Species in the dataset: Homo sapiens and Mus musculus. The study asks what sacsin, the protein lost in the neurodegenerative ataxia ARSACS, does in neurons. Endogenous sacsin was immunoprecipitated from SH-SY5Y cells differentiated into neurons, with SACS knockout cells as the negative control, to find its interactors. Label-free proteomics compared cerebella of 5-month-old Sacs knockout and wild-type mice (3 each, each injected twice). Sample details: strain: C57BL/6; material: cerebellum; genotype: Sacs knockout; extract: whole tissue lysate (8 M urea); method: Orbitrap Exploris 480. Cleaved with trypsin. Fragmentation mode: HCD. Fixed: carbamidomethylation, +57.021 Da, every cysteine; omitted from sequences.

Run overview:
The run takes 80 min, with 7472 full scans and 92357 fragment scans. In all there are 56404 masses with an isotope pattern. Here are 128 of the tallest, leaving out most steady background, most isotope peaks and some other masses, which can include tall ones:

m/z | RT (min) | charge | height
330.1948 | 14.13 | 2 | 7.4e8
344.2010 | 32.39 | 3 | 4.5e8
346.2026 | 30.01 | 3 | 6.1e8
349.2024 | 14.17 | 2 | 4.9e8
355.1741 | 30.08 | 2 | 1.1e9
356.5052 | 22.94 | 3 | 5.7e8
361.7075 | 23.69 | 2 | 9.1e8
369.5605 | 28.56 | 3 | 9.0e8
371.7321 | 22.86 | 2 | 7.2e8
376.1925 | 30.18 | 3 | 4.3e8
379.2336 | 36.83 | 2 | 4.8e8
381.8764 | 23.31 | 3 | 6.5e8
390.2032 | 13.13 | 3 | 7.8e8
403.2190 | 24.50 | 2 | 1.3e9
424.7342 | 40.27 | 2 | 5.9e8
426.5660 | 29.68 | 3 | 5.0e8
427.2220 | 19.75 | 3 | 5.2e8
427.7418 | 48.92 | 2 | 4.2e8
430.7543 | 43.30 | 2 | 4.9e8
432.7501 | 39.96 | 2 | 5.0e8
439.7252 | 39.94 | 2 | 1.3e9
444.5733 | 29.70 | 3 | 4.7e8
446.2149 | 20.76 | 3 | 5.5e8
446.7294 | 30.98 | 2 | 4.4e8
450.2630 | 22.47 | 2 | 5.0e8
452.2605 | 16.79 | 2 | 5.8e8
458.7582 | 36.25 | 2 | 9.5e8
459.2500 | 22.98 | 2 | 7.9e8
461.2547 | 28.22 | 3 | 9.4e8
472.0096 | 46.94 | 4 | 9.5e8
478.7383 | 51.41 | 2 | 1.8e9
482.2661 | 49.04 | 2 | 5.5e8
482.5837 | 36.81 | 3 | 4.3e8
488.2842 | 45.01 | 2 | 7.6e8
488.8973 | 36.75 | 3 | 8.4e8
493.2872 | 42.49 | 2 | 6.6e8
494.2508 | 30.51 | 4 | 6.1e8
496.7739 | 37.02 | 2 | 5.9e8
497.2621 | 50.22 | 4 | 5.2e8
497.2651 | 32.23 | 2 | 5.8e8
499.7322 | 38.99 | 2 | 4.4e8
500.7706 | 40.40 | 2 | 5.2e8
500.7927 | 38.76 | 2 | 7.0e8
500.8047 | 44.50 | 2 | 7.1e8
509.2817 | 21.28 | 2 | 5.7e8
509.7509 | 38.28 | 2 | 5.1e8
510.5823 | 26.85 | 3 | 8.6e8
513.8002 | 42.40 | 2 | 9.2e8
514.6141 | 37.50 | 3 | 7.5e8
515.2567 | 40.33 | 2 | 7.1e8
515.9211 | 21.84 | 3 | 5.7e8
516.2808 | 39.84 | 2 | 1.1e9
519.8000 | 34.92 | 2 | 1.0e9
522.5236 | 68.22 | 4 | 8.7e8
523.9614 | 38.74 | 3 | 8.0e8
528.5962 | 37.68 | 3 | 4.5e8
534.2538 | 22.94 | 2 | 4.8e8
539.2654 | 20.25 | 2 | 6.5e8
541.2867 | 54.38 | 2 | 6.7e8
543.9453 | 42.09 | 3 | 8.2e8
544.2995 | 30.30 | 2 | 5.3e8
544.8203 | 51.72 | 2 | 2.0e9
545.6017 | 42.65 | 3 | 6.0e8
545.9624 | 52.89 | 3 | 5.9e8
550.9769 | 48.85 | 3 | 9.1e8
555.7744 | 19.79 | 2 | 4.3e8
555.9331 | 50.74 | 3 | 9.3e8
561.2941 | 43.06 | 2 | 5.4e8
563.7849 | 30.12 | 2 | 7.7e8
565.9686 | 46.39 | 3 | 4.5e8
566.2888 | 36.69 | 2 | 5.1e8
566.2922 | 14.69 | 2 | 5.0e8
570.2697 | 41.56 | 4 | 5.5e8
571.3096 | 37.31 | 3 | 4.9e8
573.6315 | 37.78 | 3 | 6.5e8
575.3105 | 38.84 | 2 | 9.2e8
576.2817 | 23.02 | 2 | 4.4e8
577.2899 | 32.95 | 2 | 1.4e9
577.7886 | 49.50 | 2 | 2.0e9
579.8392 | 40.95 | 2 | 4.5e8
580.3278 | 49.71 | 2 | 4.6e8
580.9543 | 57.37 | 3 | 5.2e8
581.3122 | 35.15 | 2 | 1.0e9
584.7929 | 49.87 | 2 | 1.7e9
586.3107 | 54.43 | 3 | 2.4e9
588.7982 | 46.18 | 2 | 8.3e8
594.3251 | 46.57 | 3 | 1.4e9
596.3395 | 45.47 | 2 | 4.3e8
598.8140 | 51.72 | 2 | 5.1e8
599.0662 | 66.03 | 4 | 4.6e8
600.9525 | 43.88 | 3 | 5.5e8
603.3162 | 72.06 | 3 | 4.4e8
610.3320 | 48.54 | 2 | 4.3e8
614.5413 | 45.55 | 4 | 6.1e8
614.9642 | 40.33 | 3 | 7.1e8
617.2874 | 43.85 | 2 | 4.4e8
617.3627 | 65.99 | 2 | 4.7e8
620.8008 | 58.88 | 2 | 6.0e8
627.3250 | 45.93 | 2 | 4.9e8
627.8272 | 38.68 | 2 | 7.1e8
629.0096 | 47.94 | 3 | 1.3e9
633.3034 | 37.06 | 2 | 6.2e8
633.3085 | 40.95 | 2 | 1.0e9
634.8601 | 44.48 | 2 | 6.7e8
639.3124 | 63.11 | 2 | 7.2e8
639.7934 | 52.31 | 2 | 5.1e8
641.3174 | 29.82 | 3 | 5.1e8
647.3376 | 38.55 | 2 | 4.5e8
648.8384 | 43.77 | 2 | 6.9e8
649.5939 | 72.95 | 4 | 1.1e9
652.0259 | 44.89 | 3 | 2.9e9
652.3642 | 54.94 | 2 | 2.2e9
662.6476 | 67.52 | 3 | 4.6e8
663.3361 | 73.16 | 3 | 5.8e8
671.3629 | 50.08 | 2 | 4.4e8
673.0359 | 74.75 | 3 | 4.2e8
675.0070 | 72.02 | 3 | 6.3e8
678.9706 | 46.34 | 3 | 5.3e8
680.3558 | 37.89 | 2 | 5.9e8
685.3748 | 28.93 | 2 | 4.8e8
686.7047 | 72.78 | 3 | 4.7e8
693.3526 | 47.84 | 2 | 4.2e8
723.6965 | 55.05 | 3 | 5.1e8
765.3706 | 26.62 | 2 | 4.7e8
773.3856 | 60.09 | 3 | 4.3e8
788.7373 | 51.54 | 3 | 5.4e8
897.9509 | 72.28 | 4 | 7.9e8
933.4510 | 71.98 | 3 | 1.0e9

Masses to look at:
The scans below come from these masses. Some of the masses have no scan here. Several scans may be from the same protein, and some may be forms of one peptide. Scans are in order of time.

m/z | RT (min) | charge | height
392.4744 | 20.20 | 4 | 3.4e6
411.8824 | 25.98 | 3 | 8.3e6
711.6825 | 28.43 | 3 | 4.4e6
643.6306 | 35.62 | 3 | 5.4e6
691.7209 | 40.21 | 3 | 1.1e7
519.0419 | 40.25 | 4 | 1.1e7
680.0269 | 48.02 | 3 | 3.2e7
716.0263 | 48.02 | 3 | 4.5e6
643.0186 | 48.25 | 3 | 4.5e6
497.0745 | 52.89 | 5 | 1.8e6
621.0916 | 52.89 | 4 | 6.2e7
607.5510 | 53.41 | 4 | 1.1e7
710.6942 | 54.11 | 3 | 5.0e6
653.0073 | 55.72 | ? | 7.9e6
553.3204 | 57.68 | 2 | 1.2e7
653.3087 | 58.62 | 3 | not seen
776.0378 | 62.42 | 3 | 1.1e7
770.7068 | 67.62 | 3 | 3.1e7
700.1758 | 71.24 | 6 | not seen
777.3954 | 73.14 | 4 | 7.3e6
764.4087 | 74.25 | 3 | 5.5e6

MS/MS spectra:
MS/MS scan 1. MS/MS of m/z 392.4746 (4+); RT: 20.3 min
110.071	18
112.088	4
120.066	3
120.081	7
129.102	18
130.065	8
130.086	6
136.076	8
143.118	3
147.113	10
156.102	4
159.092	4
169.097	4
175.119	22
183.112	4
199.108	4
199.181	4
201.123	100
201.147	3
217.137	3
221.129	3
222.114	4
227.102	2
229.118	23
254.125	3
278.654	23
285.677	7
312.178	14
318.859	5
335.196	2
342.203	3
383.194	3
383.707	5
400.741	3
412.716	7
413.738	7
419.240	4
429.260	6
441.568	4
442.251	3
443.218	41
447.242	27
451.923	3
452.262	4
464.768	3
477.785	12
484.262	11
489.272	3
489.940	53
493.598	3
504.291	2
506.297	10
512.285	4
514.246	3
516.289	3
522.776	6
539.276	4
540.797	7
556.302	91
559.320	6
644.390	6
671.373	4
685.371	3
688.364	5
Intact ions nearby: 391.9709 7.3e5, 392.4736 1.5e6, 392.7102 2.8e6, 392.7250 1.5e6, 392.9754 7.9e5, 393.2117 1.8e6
Assignments: R-NH3 immonium at 112.09 | F immonium at 120.08 | y1-H2O at 129.10 | y1-NH3 at 130.09 | y1 at 147.11 | W immonium at 159.09 | b4^2 at 278.65 | y8^3 at 318.86 | y6^2 at 400.74 | y7^2 at 429.26 | y11^3 at 451.92 | y8^2 at 477.79 | y12^3 at 489.94 | y9^2 at 506.30 | b4-NH3 at 539.28 | b4 at 556.30 | y5 at 644.39
Peptide: VNRWGPGRPPFRK - 99%
Protein: Syntaxin-binding protein 5-like (Stxbp5l, Q5DQR4)

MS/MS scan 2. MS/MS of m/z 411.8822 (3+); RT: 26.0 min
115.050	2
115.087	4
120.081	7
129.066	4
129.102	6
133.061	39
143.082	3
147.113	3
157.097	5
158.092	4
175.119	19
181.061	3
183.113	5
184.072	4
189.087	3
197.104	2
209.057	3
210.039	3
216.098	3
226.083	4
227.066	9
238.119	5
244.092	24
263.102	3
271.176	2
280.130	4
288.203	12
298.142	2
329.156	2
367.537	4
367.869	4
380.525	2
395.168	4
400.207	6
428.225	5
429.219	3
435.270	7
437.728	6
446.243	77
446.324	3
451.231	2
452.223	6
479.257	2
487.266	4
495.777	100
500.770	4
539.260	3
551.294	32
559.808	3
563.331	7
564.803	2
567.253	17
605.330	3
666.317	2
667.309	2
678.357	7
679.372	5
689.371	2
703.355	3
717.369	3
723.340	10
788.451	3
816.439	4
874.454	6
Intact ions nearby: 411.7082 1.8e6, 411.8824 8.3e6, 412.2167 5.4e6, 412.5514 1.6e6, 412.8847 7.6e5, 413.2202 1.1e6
Assignments: F immonium at 120.08 | int VG-CO at 129.10 | int VG at 157.10 | y1-NH3 at 158.09 | y1 at 175.12 | a2 at 216.10 | b2-H2O at 226.08 | b2-NH3 at 227.07 | b2 at 244.09 | y2-NH3 at 271.18 | y2 at 288.20 | int GRD at 329.16 | int VGRD at 428.23 | y3 at 435.27 | y7-NH3^2 at 437.73 | y7^2 at 446.24 | y8-NH3^2 at 487.27 | y8^2 at 495.78 | b5-NH3 at 539.26 | y9-NH3^2 at 551.29 | y9^2 at 559.81 | y4 at 563.33 | y5 at 678.36 | y6-H2O at 816.44 | y7-NH3 at 874.45
Peptide: DQVGRDQFLR - 99%
Protein: Regulator of G-protein signaling 6 (Rgs6, Q9Z2H2)

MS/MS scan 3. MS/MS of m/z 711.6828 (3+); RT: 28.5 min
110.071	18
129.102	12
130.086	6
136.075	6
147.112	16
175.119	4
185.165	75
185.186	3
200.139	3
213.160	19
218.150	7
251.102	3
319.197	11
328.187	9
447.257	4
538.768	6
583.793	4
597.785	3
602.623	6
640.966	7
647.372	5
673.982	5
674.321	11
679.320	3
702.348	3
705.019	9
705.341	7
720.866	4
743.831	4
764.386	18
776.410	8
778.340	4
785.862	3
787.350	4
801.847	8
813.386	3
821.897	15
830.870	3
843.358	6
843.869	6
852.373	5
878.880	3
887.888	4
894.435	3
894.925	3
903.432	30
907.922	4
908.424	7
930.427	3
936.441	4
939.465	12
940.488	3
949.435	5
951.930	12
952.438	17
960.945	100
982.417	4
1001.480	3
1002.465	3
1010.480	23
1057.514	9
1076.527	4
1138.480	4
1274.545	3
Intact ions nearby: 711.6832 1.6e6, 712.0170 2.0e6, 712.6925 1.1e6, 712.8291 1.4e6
Assignments: H immonium at 110.07 | y1-H2O at 129.10 | y1-NH3 at 130.09 | Y immonium at 136.08 | y1 at 147.11 | a2 at 185.17 | y2-H2O at 200.14 | b2 at 213.16 | y2 at 218.15 | y3 at 319.20 | b3 at 328.19 | y4 at 447.26 | y9^2 at 538.77 | b10^2 at 597.79 | y15^3 at 602.62 | y16^3 at 640.97 | y6 at 647.37 | b11^2 at 679.32 | y12^2 at 720.87 | b12^2 at 743.83 | y13^2 at 764.39 | y7 at 776.41 | b13-H2O^2 at 778.34 | b13^2 at 787.35 | y14-NH3^2 at 813.39 | y14^2 at 821.90 | y15-H2O^2 at 894.44 | y15-NH3^2 at 894.93 | y15^2 at 903.43 | b15^2 at 907.92 | b15^2 M+1 at 908.42 | y8 at 939.47 | b16-H2O^2 at 949.44 | y16-H2O^2 at 951.93 | y16-NH3^2 at 952.44 | y16^2 at 960.95 | y17-H2O^2 at 1001.48 | y17^2 at 1010.48 | b9 at 1057.51 | y9 at 1076.53
Peptide: LVDYDSARHHYESLQTAK - 99%
Protein: Myc box-dependent-interacting protein 1 (Bin1, O08539)

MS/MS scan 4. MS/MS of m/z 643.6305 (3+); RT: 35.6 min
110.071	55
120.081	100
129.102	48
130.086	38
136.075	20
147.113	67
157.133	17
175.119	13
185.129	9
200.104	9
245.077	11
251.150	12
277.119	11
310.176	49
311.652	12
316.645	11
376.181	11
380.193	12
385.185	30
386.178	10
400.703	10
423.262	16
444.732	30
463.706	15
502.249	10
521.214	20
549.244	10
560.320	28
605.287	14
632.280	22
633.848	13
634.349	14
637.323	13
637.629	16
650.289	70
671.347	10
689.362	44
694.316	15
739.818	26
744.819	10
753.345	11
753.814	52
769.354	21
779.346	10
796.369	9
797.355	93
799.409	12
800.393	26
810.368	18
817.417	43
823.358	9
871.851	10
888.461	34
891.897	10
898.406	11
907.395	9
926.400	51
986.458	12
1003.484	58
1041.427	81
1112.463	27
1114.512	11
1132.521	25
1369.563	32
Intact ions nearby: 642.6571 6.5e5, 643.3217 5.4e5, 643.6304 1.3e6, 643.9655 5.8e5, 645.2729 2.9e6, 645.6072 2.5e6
Assignments: H immonium at 110.07 | F immonium at 120.08 | y1-H2O at 129.10 | y1-NH3 at 130.09 | Y immonium at 136.08 | y1 at 147.11 | int AQ at 200.10 | int ED at 245.08 | int HI at 251.15 | int FE at 277.12 | y2 at 310.18 | b6-H2O^2 at 316.65 | int EHI at 380.19 | b4 at 386.18 | y6-NH3^2 at 400.70 | y3 at 423.26 | y7^2 at 444.73 | b8^2 at 463.71 | y8^2 at 502.25 | b9^2 at 521.21 | b5 at 549.24 | y4 at 560.32 | y15^3 at 605.29 | b6-H2O at 632.28 | p-H2O^3 at 637.63 | b6 at 650.29 | y5-H2O at 671.35 | y5 at 689.36 | b13-H2O^2 at 744.82 | b13^2 at 753.81 | b7-H2O at 779.35 | b7 at 797.36 | y6-H2O at 799.41 | y6-NH3 at 800.39 | b14^2 at 810.37 | y6 at 817.42 | y7 at 888.46 | b15^2 at 891.90 | a8 at 898.41 | b8 at 926.40 | y8-NH3 at 986.46 | y8 at 1003.48 | b9 at 1041.43 | b10 at 1112.46 | y9-H2O at 1114.51 | y9 at 1132.52 | b12 at 1369.56
Peptide: DGGRYTFEDAQEHIYK - 99%
Protein: Regulator of G-protein signaling 6 (Rgs6, Q9Z2H2)

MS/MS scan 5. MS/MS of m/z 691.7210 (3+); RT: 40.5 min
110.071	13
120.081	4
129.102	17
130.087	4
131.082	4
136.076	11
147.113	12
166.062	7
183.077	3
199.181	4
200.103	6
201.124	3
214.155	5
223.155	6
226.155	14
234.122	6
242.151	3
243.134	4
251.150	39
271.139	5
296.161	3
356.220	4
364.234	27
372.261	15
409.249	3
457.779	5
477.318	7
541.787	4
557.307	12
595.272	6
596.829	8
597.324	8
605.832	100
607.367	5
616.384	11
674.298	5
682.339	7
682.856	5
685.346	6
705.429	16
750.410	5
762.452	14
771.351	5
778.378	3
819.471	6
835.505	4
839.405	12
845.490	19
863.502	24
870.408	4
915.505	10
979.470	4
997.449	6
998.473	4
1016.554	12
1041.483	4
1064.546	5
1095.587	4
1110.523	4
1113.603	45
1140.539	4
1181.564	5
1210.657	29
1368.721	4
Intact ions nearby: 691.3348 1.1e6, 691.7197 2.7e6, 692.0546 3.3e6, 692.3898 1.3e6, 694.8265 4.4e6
Assignments: H immonium at 110.07 | F immonium at 120.08 | y1-H2O at 129.10 | y1-NH3 at 130.09 | y1 at 147.11 | a2 at 223.16 | int PK at 226.16 | int IE at 243.13 | b2 at 251.15 | int TPP at 296.16 | int IIE at 356.22 | b3 at 364.23 | y3 at 372.26 | b4 at 477.32 | y10^2 at 557.31 | y11-H2O^2 at 596.83 | y11-NH3^2 at 597.32 | y11^2 at 605.83 | y5 at 616.38 | b6 at 705.43 | b7 at 762.45 | a8 at 835.51 | b8-H2O at 845.49 | b8 at 863.50 | y8 at 915.51 | y9 at 1016.55 | y10-H2O at 1095.59 | y10 at 1113.60 | y11 at 1210.66 | y13 at 1368.72
Peptide: LHIIEVGTPPTGNQPFPKK - 99%
Protein: Clathrin heavy chain 1 (Cltc, Q68FD5)

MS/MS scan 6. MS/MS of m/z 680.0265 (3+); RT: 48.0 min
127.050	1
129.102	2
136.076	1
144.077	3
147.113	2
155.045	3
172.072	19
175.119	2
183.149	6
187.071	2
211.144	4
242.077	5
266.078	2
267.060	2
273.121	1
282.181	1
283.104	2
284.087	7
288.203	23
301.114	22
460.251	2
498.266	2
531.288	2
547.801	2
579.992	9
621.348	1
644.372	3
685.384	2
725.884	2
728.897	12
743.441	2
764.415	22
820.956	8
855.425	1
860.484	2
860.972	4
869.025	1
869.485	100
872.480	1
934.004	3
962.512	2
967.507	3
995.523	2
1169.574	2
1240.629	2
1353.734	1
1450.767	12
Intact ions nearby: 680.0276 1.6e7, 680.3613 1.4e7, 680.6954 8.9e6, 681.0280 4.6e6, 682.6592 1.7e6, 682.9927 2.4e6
Assignments: a2 at 144.08 | b2-NH3 at 155.05 | b2 at 172.07 | y1 at 175.12 | int PL-CO at 183.15 | int GE at 187.07 | int PL at 211.14 | a3 at 273.12 | int PLA at 282.18 | b3-H2O at 283.10 | b3-NH3 at 284.09 | y2 at 288.20 | b3 at 301.11 | y4 at 460.25 | y5 at 531.29 | y16^3 at 579.99 | y11^2 at 621.35 | y6 at 644.37 | y12^2 at 685.38 | y13^2 at 728.90 | y7 at 743.44 | y14^2 at 764.42 | y15^2 at 820.96 | y16-H2O^2 at 860.48 | y16-NH3^2 at 860.97 | y16^2 at 869.49 | y8 at 872.48 | y17^2 at 934.00 | y18^2 at 962.51
Peptide: NGEPLASQNRVEVLAGDLR - 99%
Protein: Contactin-2 (Cntn2, Q61330)

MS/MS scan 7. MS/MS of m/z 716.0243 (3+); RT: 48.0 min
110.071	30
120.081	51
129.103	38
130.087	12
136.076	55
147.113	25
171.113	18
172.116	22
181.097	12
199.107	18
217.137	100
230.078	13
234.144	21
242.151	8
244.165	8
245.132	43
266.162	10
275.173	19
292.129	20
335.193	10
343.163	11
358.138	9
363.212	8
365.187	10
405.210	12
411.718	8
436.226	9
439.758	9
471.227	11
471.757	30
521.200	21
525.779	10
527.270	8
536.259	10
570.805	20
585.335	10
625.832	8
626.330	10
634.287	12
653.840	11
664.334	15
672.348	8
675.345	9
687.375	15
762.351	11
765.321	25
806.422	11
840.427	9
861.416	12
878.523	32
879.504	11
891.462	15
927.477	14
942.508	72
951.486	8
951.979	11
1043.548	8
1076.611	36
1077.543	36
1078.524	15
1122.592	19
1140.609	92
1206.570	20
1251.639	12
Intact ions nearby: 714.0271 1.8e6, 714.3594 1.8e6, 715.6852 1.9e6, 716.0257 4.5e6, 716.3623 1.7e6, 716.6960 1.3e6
Assignments: H immonium at 110.07 | y1-H2O at 129.10 | y1-NH3 at 130.09 | Y immonium at 136.08 | y1 at 147.11 | int PT-CO at 171.11 | int PT-H2O at 181.10 | int PT at 199.11 | a2 at 217.14 | int ND at 230.08 | y2 at 234.14 | int LQ at 242.15 | b2 at 245.13 | int YQ at 292.13 | y3 at 335.19 | int NDL at 343.16 | int QND at 358.14 | int LYQ at 405.21 | y8-CH4SO^2 at 439.76 | y8^2 at 471.76 | int YQND at 521.20 | b4 at 536.26 | y10^2 at 570.81 | y5 at 585.34 | y11-H2O^2 at 625.83 | y11-NH3^2 at 626.33 | y17^3 at 672.35 | b6 at 765.32 | y8 at 942.51 | y9 at 1043.55 | y10-CH4SO at 1076.61 | y10-H2O at 1122.59 | y10 at 1140.61 | y11-NH3 at 1251.64
Peptide: MLYQNDLQPTPM(ox)LHLTSK - 99%
Protein: Contactin-2 (Cntn2, Q61330)

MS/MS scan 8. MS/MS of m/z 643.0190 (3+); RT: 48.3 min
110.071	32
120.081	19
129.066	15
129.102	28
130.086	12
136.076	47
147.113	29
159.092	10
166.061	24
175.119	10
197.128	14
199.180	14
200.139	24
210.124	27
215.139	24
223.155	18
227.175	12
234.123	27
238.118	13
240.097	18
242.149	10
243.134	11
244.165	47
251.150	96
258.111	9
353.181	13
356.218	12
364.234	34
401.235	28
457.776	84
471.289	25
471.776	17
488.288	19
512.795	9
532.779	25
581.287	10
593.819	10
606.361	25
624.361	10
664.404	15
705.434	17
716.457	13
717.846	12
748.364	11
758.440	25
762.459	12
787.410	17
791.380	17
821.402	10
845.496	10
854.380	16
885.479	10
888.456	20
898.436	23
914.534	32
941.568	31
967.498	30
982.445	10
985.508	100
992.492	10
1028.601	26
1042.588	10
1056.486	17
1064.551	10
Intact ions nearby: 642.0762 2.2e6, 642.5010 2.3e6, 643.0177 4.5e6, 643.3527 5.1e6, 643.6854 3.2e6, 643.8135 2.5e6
Assignments: no ion series assigned
Peptide: no confident match

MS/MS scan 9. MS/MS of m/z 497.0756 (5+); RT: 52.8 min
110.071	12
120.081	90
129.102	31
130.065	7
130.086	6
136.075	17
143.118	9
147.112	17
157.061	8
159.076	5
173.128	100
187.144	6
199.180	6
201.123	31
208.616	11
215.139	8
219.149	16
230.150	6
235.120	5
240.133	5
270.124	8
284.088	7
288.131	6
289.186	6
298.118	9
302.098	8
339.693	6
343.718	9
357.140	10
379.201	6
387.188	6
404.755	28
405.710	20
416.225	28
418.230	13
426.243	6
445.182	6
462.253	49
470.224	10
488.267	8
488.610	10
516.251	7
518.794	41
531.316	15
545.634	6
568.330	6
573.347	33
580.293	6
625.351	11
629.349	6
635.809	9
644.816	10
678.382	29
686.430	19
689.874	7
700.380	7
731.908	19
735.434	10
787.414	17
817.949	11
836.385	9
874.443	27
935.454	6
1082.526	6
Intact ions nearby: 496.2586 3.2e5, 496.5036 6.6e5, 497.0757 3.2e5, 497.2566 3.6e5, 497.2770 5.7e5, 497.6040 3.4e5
Assignments: H immonium at 110.07 | F immonium at 120.08 | y1-H2O at 129.10 | y1-NH3 at 130.09 | y1 at 147.11 | a2 at 173.13 | b2 at 201.12 | a3 at 230.15 | b3-H2O at 240.13 | y6^2 at 343.72 | b4 at 387.19 | b5-H2O at 470.22 | y16^3 at 545.63 | y5 at 573.35 | y6 at 686.43 | y14^2 at 731.91 | y16^2 at 817.95
Peptide: ISGETIFVTAPHEATAGIIGVNRK - 90%
Protein: Clathrin heavy chain 1 (Cltc, Q68FD5)
Probable co-eluting peptide: EWFLEAAK/2 at m/z 497.25, with y3 at 289.19 | y4 at 418.23 | y5 at 531.32 | y6 at 678.38

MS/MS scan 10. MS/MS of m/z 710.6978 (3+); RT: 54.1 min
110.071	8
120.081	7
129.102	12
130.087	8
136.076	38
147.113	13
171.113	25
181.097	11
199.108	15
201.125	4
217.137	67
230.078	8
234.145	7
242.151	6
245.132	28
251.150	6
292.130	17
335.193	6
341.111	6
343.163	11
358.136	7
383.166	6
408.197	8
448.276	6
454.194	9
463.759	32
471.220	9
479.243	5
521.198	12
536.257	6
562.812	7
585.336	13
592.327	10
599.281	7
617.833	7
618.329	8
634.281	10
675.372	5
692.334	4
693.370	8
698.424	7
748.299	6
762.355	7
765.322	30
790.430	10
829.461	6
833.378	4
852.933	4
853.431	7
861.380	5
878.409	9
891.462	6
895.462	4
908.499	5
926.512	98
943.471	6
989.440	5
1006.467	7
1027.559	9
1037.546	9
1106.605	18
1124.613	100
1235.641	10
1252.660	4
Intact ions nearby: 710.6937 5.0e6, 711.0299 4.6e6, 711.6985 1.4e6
Relative to scan 7, this peptide measures about 15.98 Da lighter. Recurring here: that scan's b2, b4, b6, y1, y2, y3 and y5. Shifted by that mass, divided by the ion's charge: scan 7's y8 to 926.51, y8^2 to 463.76, y9 to 1027.56, y10 to 1124.61, y10^2 to 562.81.
Assignments: H immonium at 110.07 | y1-H2O at 129.10 | y1-NH3 at 130.09 | Y immonium at 136.08 | y1 at 147.11 | int PT-CO at 171.11 | int PT-H2O at 181.10 | int PT at 199.11 | a2 at 217.14 | int ND at 230.08 | y2 at 234.15 | int LQ at 242.15 | b2 at 245.13 | int LH at 251.15 | int YQ at 292.13 | y3 at 335.19 | int NDL at 343.16 | int QND at 358.14 | b3 at 408.20 | y4 at 448.28 | y8^2 at 463.76 | int QNDL at 471.22 | int PMLH at 479.24 | int YQND at 521.20 | b4 at 536.26 | y10^2 at 562.81 | y5 at 585.34 | int PMLHL at 592.33 | y11-H2O^2 at 617.83 | y11-NH3^2 at 618.33 | y6 at 698.42 | b6-NH3 at 748.30 | b6 at 765.32 | y7 at 829.46 | y15-H2O^2 at 852.93 | y15-NH3^2 at 853.43 | b7-NH3 at 861.38 | b7 at 878.41 | y8-H2O at 908.50 | y8 at 926.51 | y16^2 at 943.47 | b8-NH3 at 989.44 | b8 at 1006.47 | y9 at 1027.56 | y10-H2O at 1106.61 | y10 at 1124.61 | y11-NH3 at 1235.64 | y11 at 1252.66
Peptide: MLYQNDLQPTPMLHLTSK - 99%
Protein: Contactin-2 (Cntn2, Q61330)

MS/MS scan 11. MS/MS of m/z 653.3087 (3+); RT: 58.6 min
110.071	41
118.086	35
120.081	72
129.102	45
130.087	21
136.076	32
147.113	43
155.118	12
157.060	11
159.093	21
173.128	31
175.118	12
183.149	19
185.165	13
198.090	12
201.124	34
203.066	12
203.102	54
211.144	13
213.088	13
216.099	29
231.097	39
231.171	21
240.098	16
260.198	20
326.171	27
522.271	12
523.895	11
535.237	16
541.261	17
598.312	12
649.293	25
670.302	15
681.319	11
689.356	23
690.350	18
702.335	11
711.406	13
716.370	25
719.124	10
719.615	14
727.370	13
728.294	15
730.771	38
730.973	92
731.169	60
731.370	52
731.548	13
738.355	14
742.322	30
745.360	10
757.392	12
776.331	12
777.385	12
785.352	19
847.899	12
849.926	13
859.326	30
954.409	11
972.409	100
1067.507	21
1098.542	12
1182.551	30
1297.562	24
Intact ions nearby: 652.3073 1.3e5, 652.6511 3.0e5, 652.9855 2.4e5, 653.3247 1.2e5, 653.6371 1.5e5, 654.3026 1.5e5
Assignments: H immonium at 110.07 | y1 at 118.09 | int GAS-H2O at 198.09 | a2 at 203.10 | b2-H2O at 213.09 | int GAS at 216.10 | b2 at 231.10 | y2 at 231.17 | int PLD at 326.17 | b10^2 at 535.24 | int PLDSQ at 541.26 | b12^2 at 649.29 | b7 at 728.29 | b15-H2O^2 at 776.33 | b15^2 at 785.35 | b8 at 859.33 | b9-H2O at 954.41 | b9 at 972.41 | b11 at 1182.55 | b12 at 1297.56
Peptide: TEDSSAHMLPLDSQGASLV - 99%
Protein: Protein phosphatase 1 regulatory subunit 1A (Ppp1r1a, Q9ERT9)

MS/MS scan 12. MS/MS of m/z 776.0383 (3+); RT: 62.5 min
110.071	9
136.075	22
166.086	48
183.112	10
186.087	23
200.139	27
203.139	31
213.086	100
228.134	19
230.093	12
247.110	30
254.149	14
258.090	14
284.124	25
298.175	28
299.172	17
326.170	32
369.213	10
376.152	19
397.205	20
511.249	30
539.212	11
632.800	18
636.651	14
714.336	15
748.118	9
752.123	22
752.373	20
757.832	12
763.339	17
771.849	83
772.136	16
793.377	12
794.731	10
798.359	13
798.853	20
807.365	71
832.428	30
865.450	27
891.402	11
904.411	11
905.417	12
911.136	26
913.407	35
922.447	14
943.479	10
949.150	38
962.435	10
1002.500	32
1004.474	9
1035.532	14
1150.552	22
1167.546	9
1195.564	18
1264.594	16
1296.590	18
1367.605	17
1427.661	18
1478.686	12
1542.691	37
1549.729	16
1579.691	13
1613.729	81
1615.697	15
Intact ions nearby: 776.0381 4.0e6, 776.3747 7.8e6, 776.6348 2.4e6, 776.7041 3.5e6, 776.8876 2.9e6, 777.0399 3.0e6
Assignments: Y immonium at 136.08 | b2-CH4SO at 183.11 | int AN at 186.09 | int IN-CO at 200.14 | y2 at 203.14 | int PD at 213.09 | int IN at 228.13 | b2 at 247.11 | int DAP at 284.12 | y3-H2O at 299.17 | int PDI at 326.17 | b3 at 376.15 | int APDI at 397.21 | int PDIAN at 511.25 | b4 at 539.21 | b10^2 at 632.80 | b11^2 at 714.34 | b12-NH3^2 at 763.34 | b12^2 at 771.85 | b13-H2O^2 at 798.36 | b13-NH3^2 at 798.85 | b13^2 at 807.37 | b15-H2O^2 at 904.41 | b7-NH3 at 905.42 | b15^2 at 913.41 | b7 at 922.45 | b8 at 1035.53 | b9 at 1150.55 | b10 at 1264.59 | b11 at 1427.66 | b12-CH4SO at 1478.69 | b12 at 1542.69 | b13-CH4SO at 1549.73 | b13 at 1613.73
Peptide: VM(ox)EYINRLDNYDAPDIANIA - 99%
Protein: Clathrin heavy chain 1 (Cltc, Q68FD5)

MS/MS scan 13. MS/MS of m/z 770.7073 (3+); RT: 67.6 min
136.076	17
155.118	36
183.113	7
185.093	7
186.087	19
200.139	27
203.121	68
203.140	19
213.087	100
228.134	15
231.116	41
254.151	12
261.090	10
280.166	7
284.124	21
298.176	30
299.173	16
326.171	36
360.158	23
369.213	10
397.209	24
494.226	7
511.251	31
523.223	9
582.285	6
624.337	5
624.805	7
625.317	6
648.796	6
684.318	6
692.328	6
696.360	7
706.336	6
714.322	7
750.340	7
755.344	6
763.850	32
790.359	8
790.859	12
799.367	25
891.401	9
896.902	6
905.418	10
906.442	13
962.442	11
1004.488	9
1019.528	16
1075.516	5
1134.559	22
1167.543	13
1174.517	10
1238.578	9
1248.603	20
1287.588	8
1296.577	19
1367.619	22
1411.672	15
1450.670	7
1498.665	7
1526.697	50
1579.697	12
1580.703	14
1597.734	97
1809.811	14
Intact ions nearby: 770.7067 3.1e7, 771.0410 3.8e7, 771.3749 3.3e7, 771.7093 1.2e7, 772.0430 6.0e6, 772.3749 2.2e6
Compared with scan 12, the neutral mass is about 15.99 Da lighter. Recurring here: that scan's y2. Shifted by that mass: scan 12's b2 to 231.12, b3 to 360.16, b4 to 523.22, b7 to 906.44, b8 to 1019.53.
Assignments: Y immonium at 136.08 | int PD-CO at 185.09 | int AN at 186.09 | int IN-CO at 200.14 | a2 at 203.12 | y2 at 203.14 | int PD at 213.09 | int IN at 228.13 | b2 at 231.12 | int ME at 261.09 | int DAP at 284.12 | y3-H2O at 299.17 | int PDI at 326.17 | b3 at 360.16 | int APDI at 397.21 | int PDIAN at 511.25 | b4 at 523.22 | int PDIANI at 624.34 | b10^2 at 624.81 | y7-NH3 at 696.36 | b11^2 at 706.34 | b6 at 750.34 | b12-NH3^2 at 755.34 | b12^2 at 763.85 | b13-H2O^2 at 790.36 | b13-NH3^2 at 790.86 | b13^2 at 799.37 | b15-NH3^2 at 896.90 | b15^2 at 905.42 | b7 at 906.44 | b8 at 1019.53 | b9 at 1134.56 | b10 at 1248.60 | b11 at 1411.67 | b12 at 1526.70 | b13-H2O at 1579.70 | b13-NH3 at 1580.70 | b13 at 1597.73 | b15 at 1809.81
Peptide: VMEYINRLDNYDAPDIANIA - 99%
Protein: Clathrin heavy chain 1 (Cltc, Q68FD5)

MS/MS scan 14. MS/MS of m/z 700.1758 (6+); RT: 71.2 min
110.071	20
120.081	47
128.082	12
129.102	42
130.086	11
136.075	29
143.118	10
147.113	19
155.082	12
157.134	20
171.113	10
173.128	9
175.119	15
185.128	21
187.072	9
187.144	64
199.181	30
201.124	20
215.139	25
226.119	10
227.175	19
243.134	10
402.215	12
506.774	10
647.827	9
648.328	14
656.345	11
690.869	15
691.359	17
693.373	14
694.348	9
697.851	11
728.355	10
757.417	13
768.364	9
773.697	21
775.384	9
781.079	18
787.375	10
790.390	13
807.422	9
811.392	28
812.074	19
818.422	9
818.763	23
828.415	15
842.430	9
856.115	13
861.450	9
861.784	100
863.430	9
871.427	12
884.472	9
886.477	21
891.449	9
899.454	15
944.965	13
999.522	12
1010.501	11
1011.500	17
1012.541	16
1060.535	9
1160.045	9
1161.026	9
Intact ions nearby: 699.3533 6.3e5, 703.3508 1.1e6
Assignments: H immonium at 110.07 | F immonium at 120.08 | y1-H2O at 129.10 | y1-NH3 at 130.09 | Y immonium at 136.08 | y1 at 147.11 | a2 at 199.18 | b2 at 227.18 | b12^2 at 697.85 | y19^3 at 773.70 | y20^3 at 811.39 | y7 at 861.45 | y14^2 at 871.43 | y15^2 at 944.97 | y26^3 at 1010.50 | y19^2 at 1160.05
Peptide: LLEM(ox)N(deam)LMHAPQVADAILGNQMFTHYDRAHIAQLCEK - 25%; LLEMNLM(ox)HAPQVADAILGNQMFTHYDRAHIAQLCEK via the M+1 peak - 20%; LLEM(ox)NLMHAPQVADAILGNQMFTHYDRAHIAQLCEK via the M+1 peak - 20%; LLEM(ox)NLMHAPQ(deam)VADAILGNQMFTHYDRAHIAQLCEK - 5%
Protein: Clathrin heavy chain 1 (Cltc, Q68FD5), if the peptide is right

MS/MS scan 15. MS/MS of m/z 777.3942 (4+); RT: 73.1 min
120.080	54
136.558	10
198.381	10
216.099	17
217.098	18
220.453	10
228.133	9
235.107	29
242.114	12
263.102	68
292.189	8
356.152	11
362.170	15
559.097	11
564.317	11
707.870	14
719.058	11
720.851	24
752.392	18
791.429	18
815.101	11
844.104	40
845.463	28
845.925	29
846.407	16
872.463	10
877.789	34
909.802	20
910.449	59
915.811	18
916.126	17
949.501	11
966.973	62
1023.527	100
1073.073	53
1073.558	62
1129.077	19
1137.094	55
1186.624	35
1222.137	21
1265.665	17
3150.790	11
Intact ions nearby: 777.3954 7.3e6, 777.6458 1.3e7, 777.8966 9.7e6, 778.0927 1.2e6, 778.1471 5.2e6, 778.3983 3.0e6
Assignments: F immonium at 120.08 | int NT at 216.10 | int VQ at 228.13 | a2 at 235.11 | b2 at 263.10 | b3 at 362.17 | y12^2 at 720.85 | y20^3 at 791.43 | y21^3 at 815.10 | y22^3 at 844.10 | y14^2 at 845.93 | y23^3 at 877.79 | y15^2 at 910.45 | y24^3 at 915.81 | y16^2 at 966.97 | y17^2 at 1023.53 | y18^2 at 1073.07 | y19^2 at 1137.09 | y20^2 at 1186.62 | y21^2 at 1222.14 | y22^2 at 1265.67
Peptide: FDVNTSAVQVLIEHIGNLDRAYEFAER - 99%
Protein: Clathrin heavy chain 1 (Cltc, Q68FD5)

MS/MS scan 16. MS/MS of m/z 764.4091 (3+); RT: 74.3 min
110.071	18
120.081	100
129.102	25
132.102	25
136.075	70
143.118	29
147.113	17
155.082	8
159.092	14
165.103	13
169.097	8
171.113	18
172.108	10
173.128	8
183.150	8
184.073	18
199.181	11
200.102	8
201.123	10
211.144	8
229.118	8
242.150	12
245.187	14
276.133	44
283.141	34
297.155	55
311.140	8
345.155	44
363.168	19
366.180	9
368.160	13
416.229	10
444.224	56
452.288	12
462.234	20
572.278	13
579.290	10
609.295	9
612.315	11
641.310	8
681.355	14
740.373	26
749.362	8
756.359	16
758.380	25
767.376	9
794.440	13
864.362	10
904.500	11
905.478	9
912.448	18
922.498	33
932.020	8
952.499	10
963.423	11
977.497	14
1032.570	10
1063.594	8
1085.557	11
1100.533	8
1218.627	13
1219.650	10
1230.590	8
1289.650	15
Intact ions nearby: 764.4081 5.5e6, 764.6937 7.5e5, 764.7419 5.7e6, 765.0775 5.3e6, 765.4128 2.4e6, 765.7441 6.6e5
Assignments: F immonium at 120.08 | y1 at 132.10 | Y immonium at 136.08 | int GI-CO at 143.12 | int PG at 155.08 | int PA at 169.10 | int GI at 171.11 | int AQ-CO at 172.11 | int PL-CO at 183.15 | int AQ at 200.10 | int PL at 211.14 | int LQ at 242.15 | y2 at 245.19 | b2 at 276.13 | int QPG at 283.14 | int PAQ at 297.16 | int YF at 311.14 | b3-H2O at 345.16 | b3 at 363.17 | int YFG at 368.16 | b4-H2O at 444.22 | int PLLQ at 452.29 | b4 at 462.23 | int PAQPGQ at 579.29 | b6-H2O at 612.32 | b7-H2O at 740.37 | b7 at 758.38 | b9 at 912.45
Peptide: FQSVPAQPGQTSPLLQYFGIL - 90%
Protein: Clathrin heavy chain 1 (Cltc, Q68FD5)

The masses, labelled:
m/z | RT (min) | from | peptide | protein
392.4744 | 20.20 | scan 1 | VNRWGPGRPPFRK | Stxbp5l
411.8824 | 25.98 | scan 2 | DQVGRDQFLR | Rgs6
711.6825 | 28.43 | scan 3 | LVDYDSARHHYESLQTAK | Bin1
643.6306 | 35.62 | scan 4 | DGGRYTFEDAQEHIYK | Rgs6
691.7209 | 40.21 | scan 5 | LHIIEVGTPPTGNQPFPKK | Cltc
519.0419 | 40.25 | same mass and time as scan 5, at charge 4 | LHIIEVGTPPTGNQPFPKK | Cltc
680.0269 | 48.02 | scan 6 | NGEPLASQNRVEVLAGDLR | Cntn2
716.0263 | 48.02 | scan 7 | MLYQNDLQPTPM(ox)LHLTSK | Cntn2
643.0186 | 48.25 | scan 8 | not assigned | -
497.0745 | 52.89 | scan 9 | ISGETIFVTAPHEATAGIIGVNRK | Cltc
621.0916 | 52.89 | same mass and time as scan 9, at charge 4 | ISGETIFVTAPHEATAGIIGVNRK | Cltc
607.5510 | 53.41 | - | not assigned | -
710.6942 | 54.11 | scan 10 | MLYQNDLQPTPMLHLTSK | Cntn2
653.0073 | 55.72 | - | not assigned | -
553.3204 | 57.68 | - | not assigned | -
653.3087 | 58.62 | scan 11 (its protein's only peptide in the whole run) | TEDSSAHMLPLDSQGASLV | Ppp1r1a (rests on one peptide)
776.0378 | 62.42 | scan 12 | VM(ox)EYINRLDNYDAPDIANIA | Cltc
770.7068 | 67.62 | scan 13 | VMEYINRLDNYDAPDIANIA | Cltc
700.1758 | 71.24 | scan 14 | LLEM(ox)N(deam)LMHAPQVADAILGNQMFTHYDRAHIAQLCEK (only a guess) | Cltc, if the peptide is right
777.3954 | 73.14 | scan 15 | FDVNTSAVQVLIEHIGNLDRAYEFAER | Cltc
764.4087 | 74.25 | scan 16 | FQSVPAQPGQTSPLLQYFGIL | Cltc

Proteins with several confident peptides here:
- Scans 2 and 4: 2 peptides of Regulator of G-protein signaling 6 (Rgs6, Q9Z2H2). These scans cover residues 343-352 and 416-431 of its 472 residues.
- Scans 5, 9, 12, 13, 15 and 16: 5 peptides of Clathrin heavy chain 1 (Cltc, Q68FD5). These scans cover residues 228-246, 298-321, 401-421, 1040-1059 and 1075-1101 of its 1675 residues. Scan 14 may belong here too.
- Scans 6, 7 and 10: 2 peptides of Contactin-2 (Cntn2, Q61330). These scans cover residues 365-383 and 951-968 of its 1040 residues.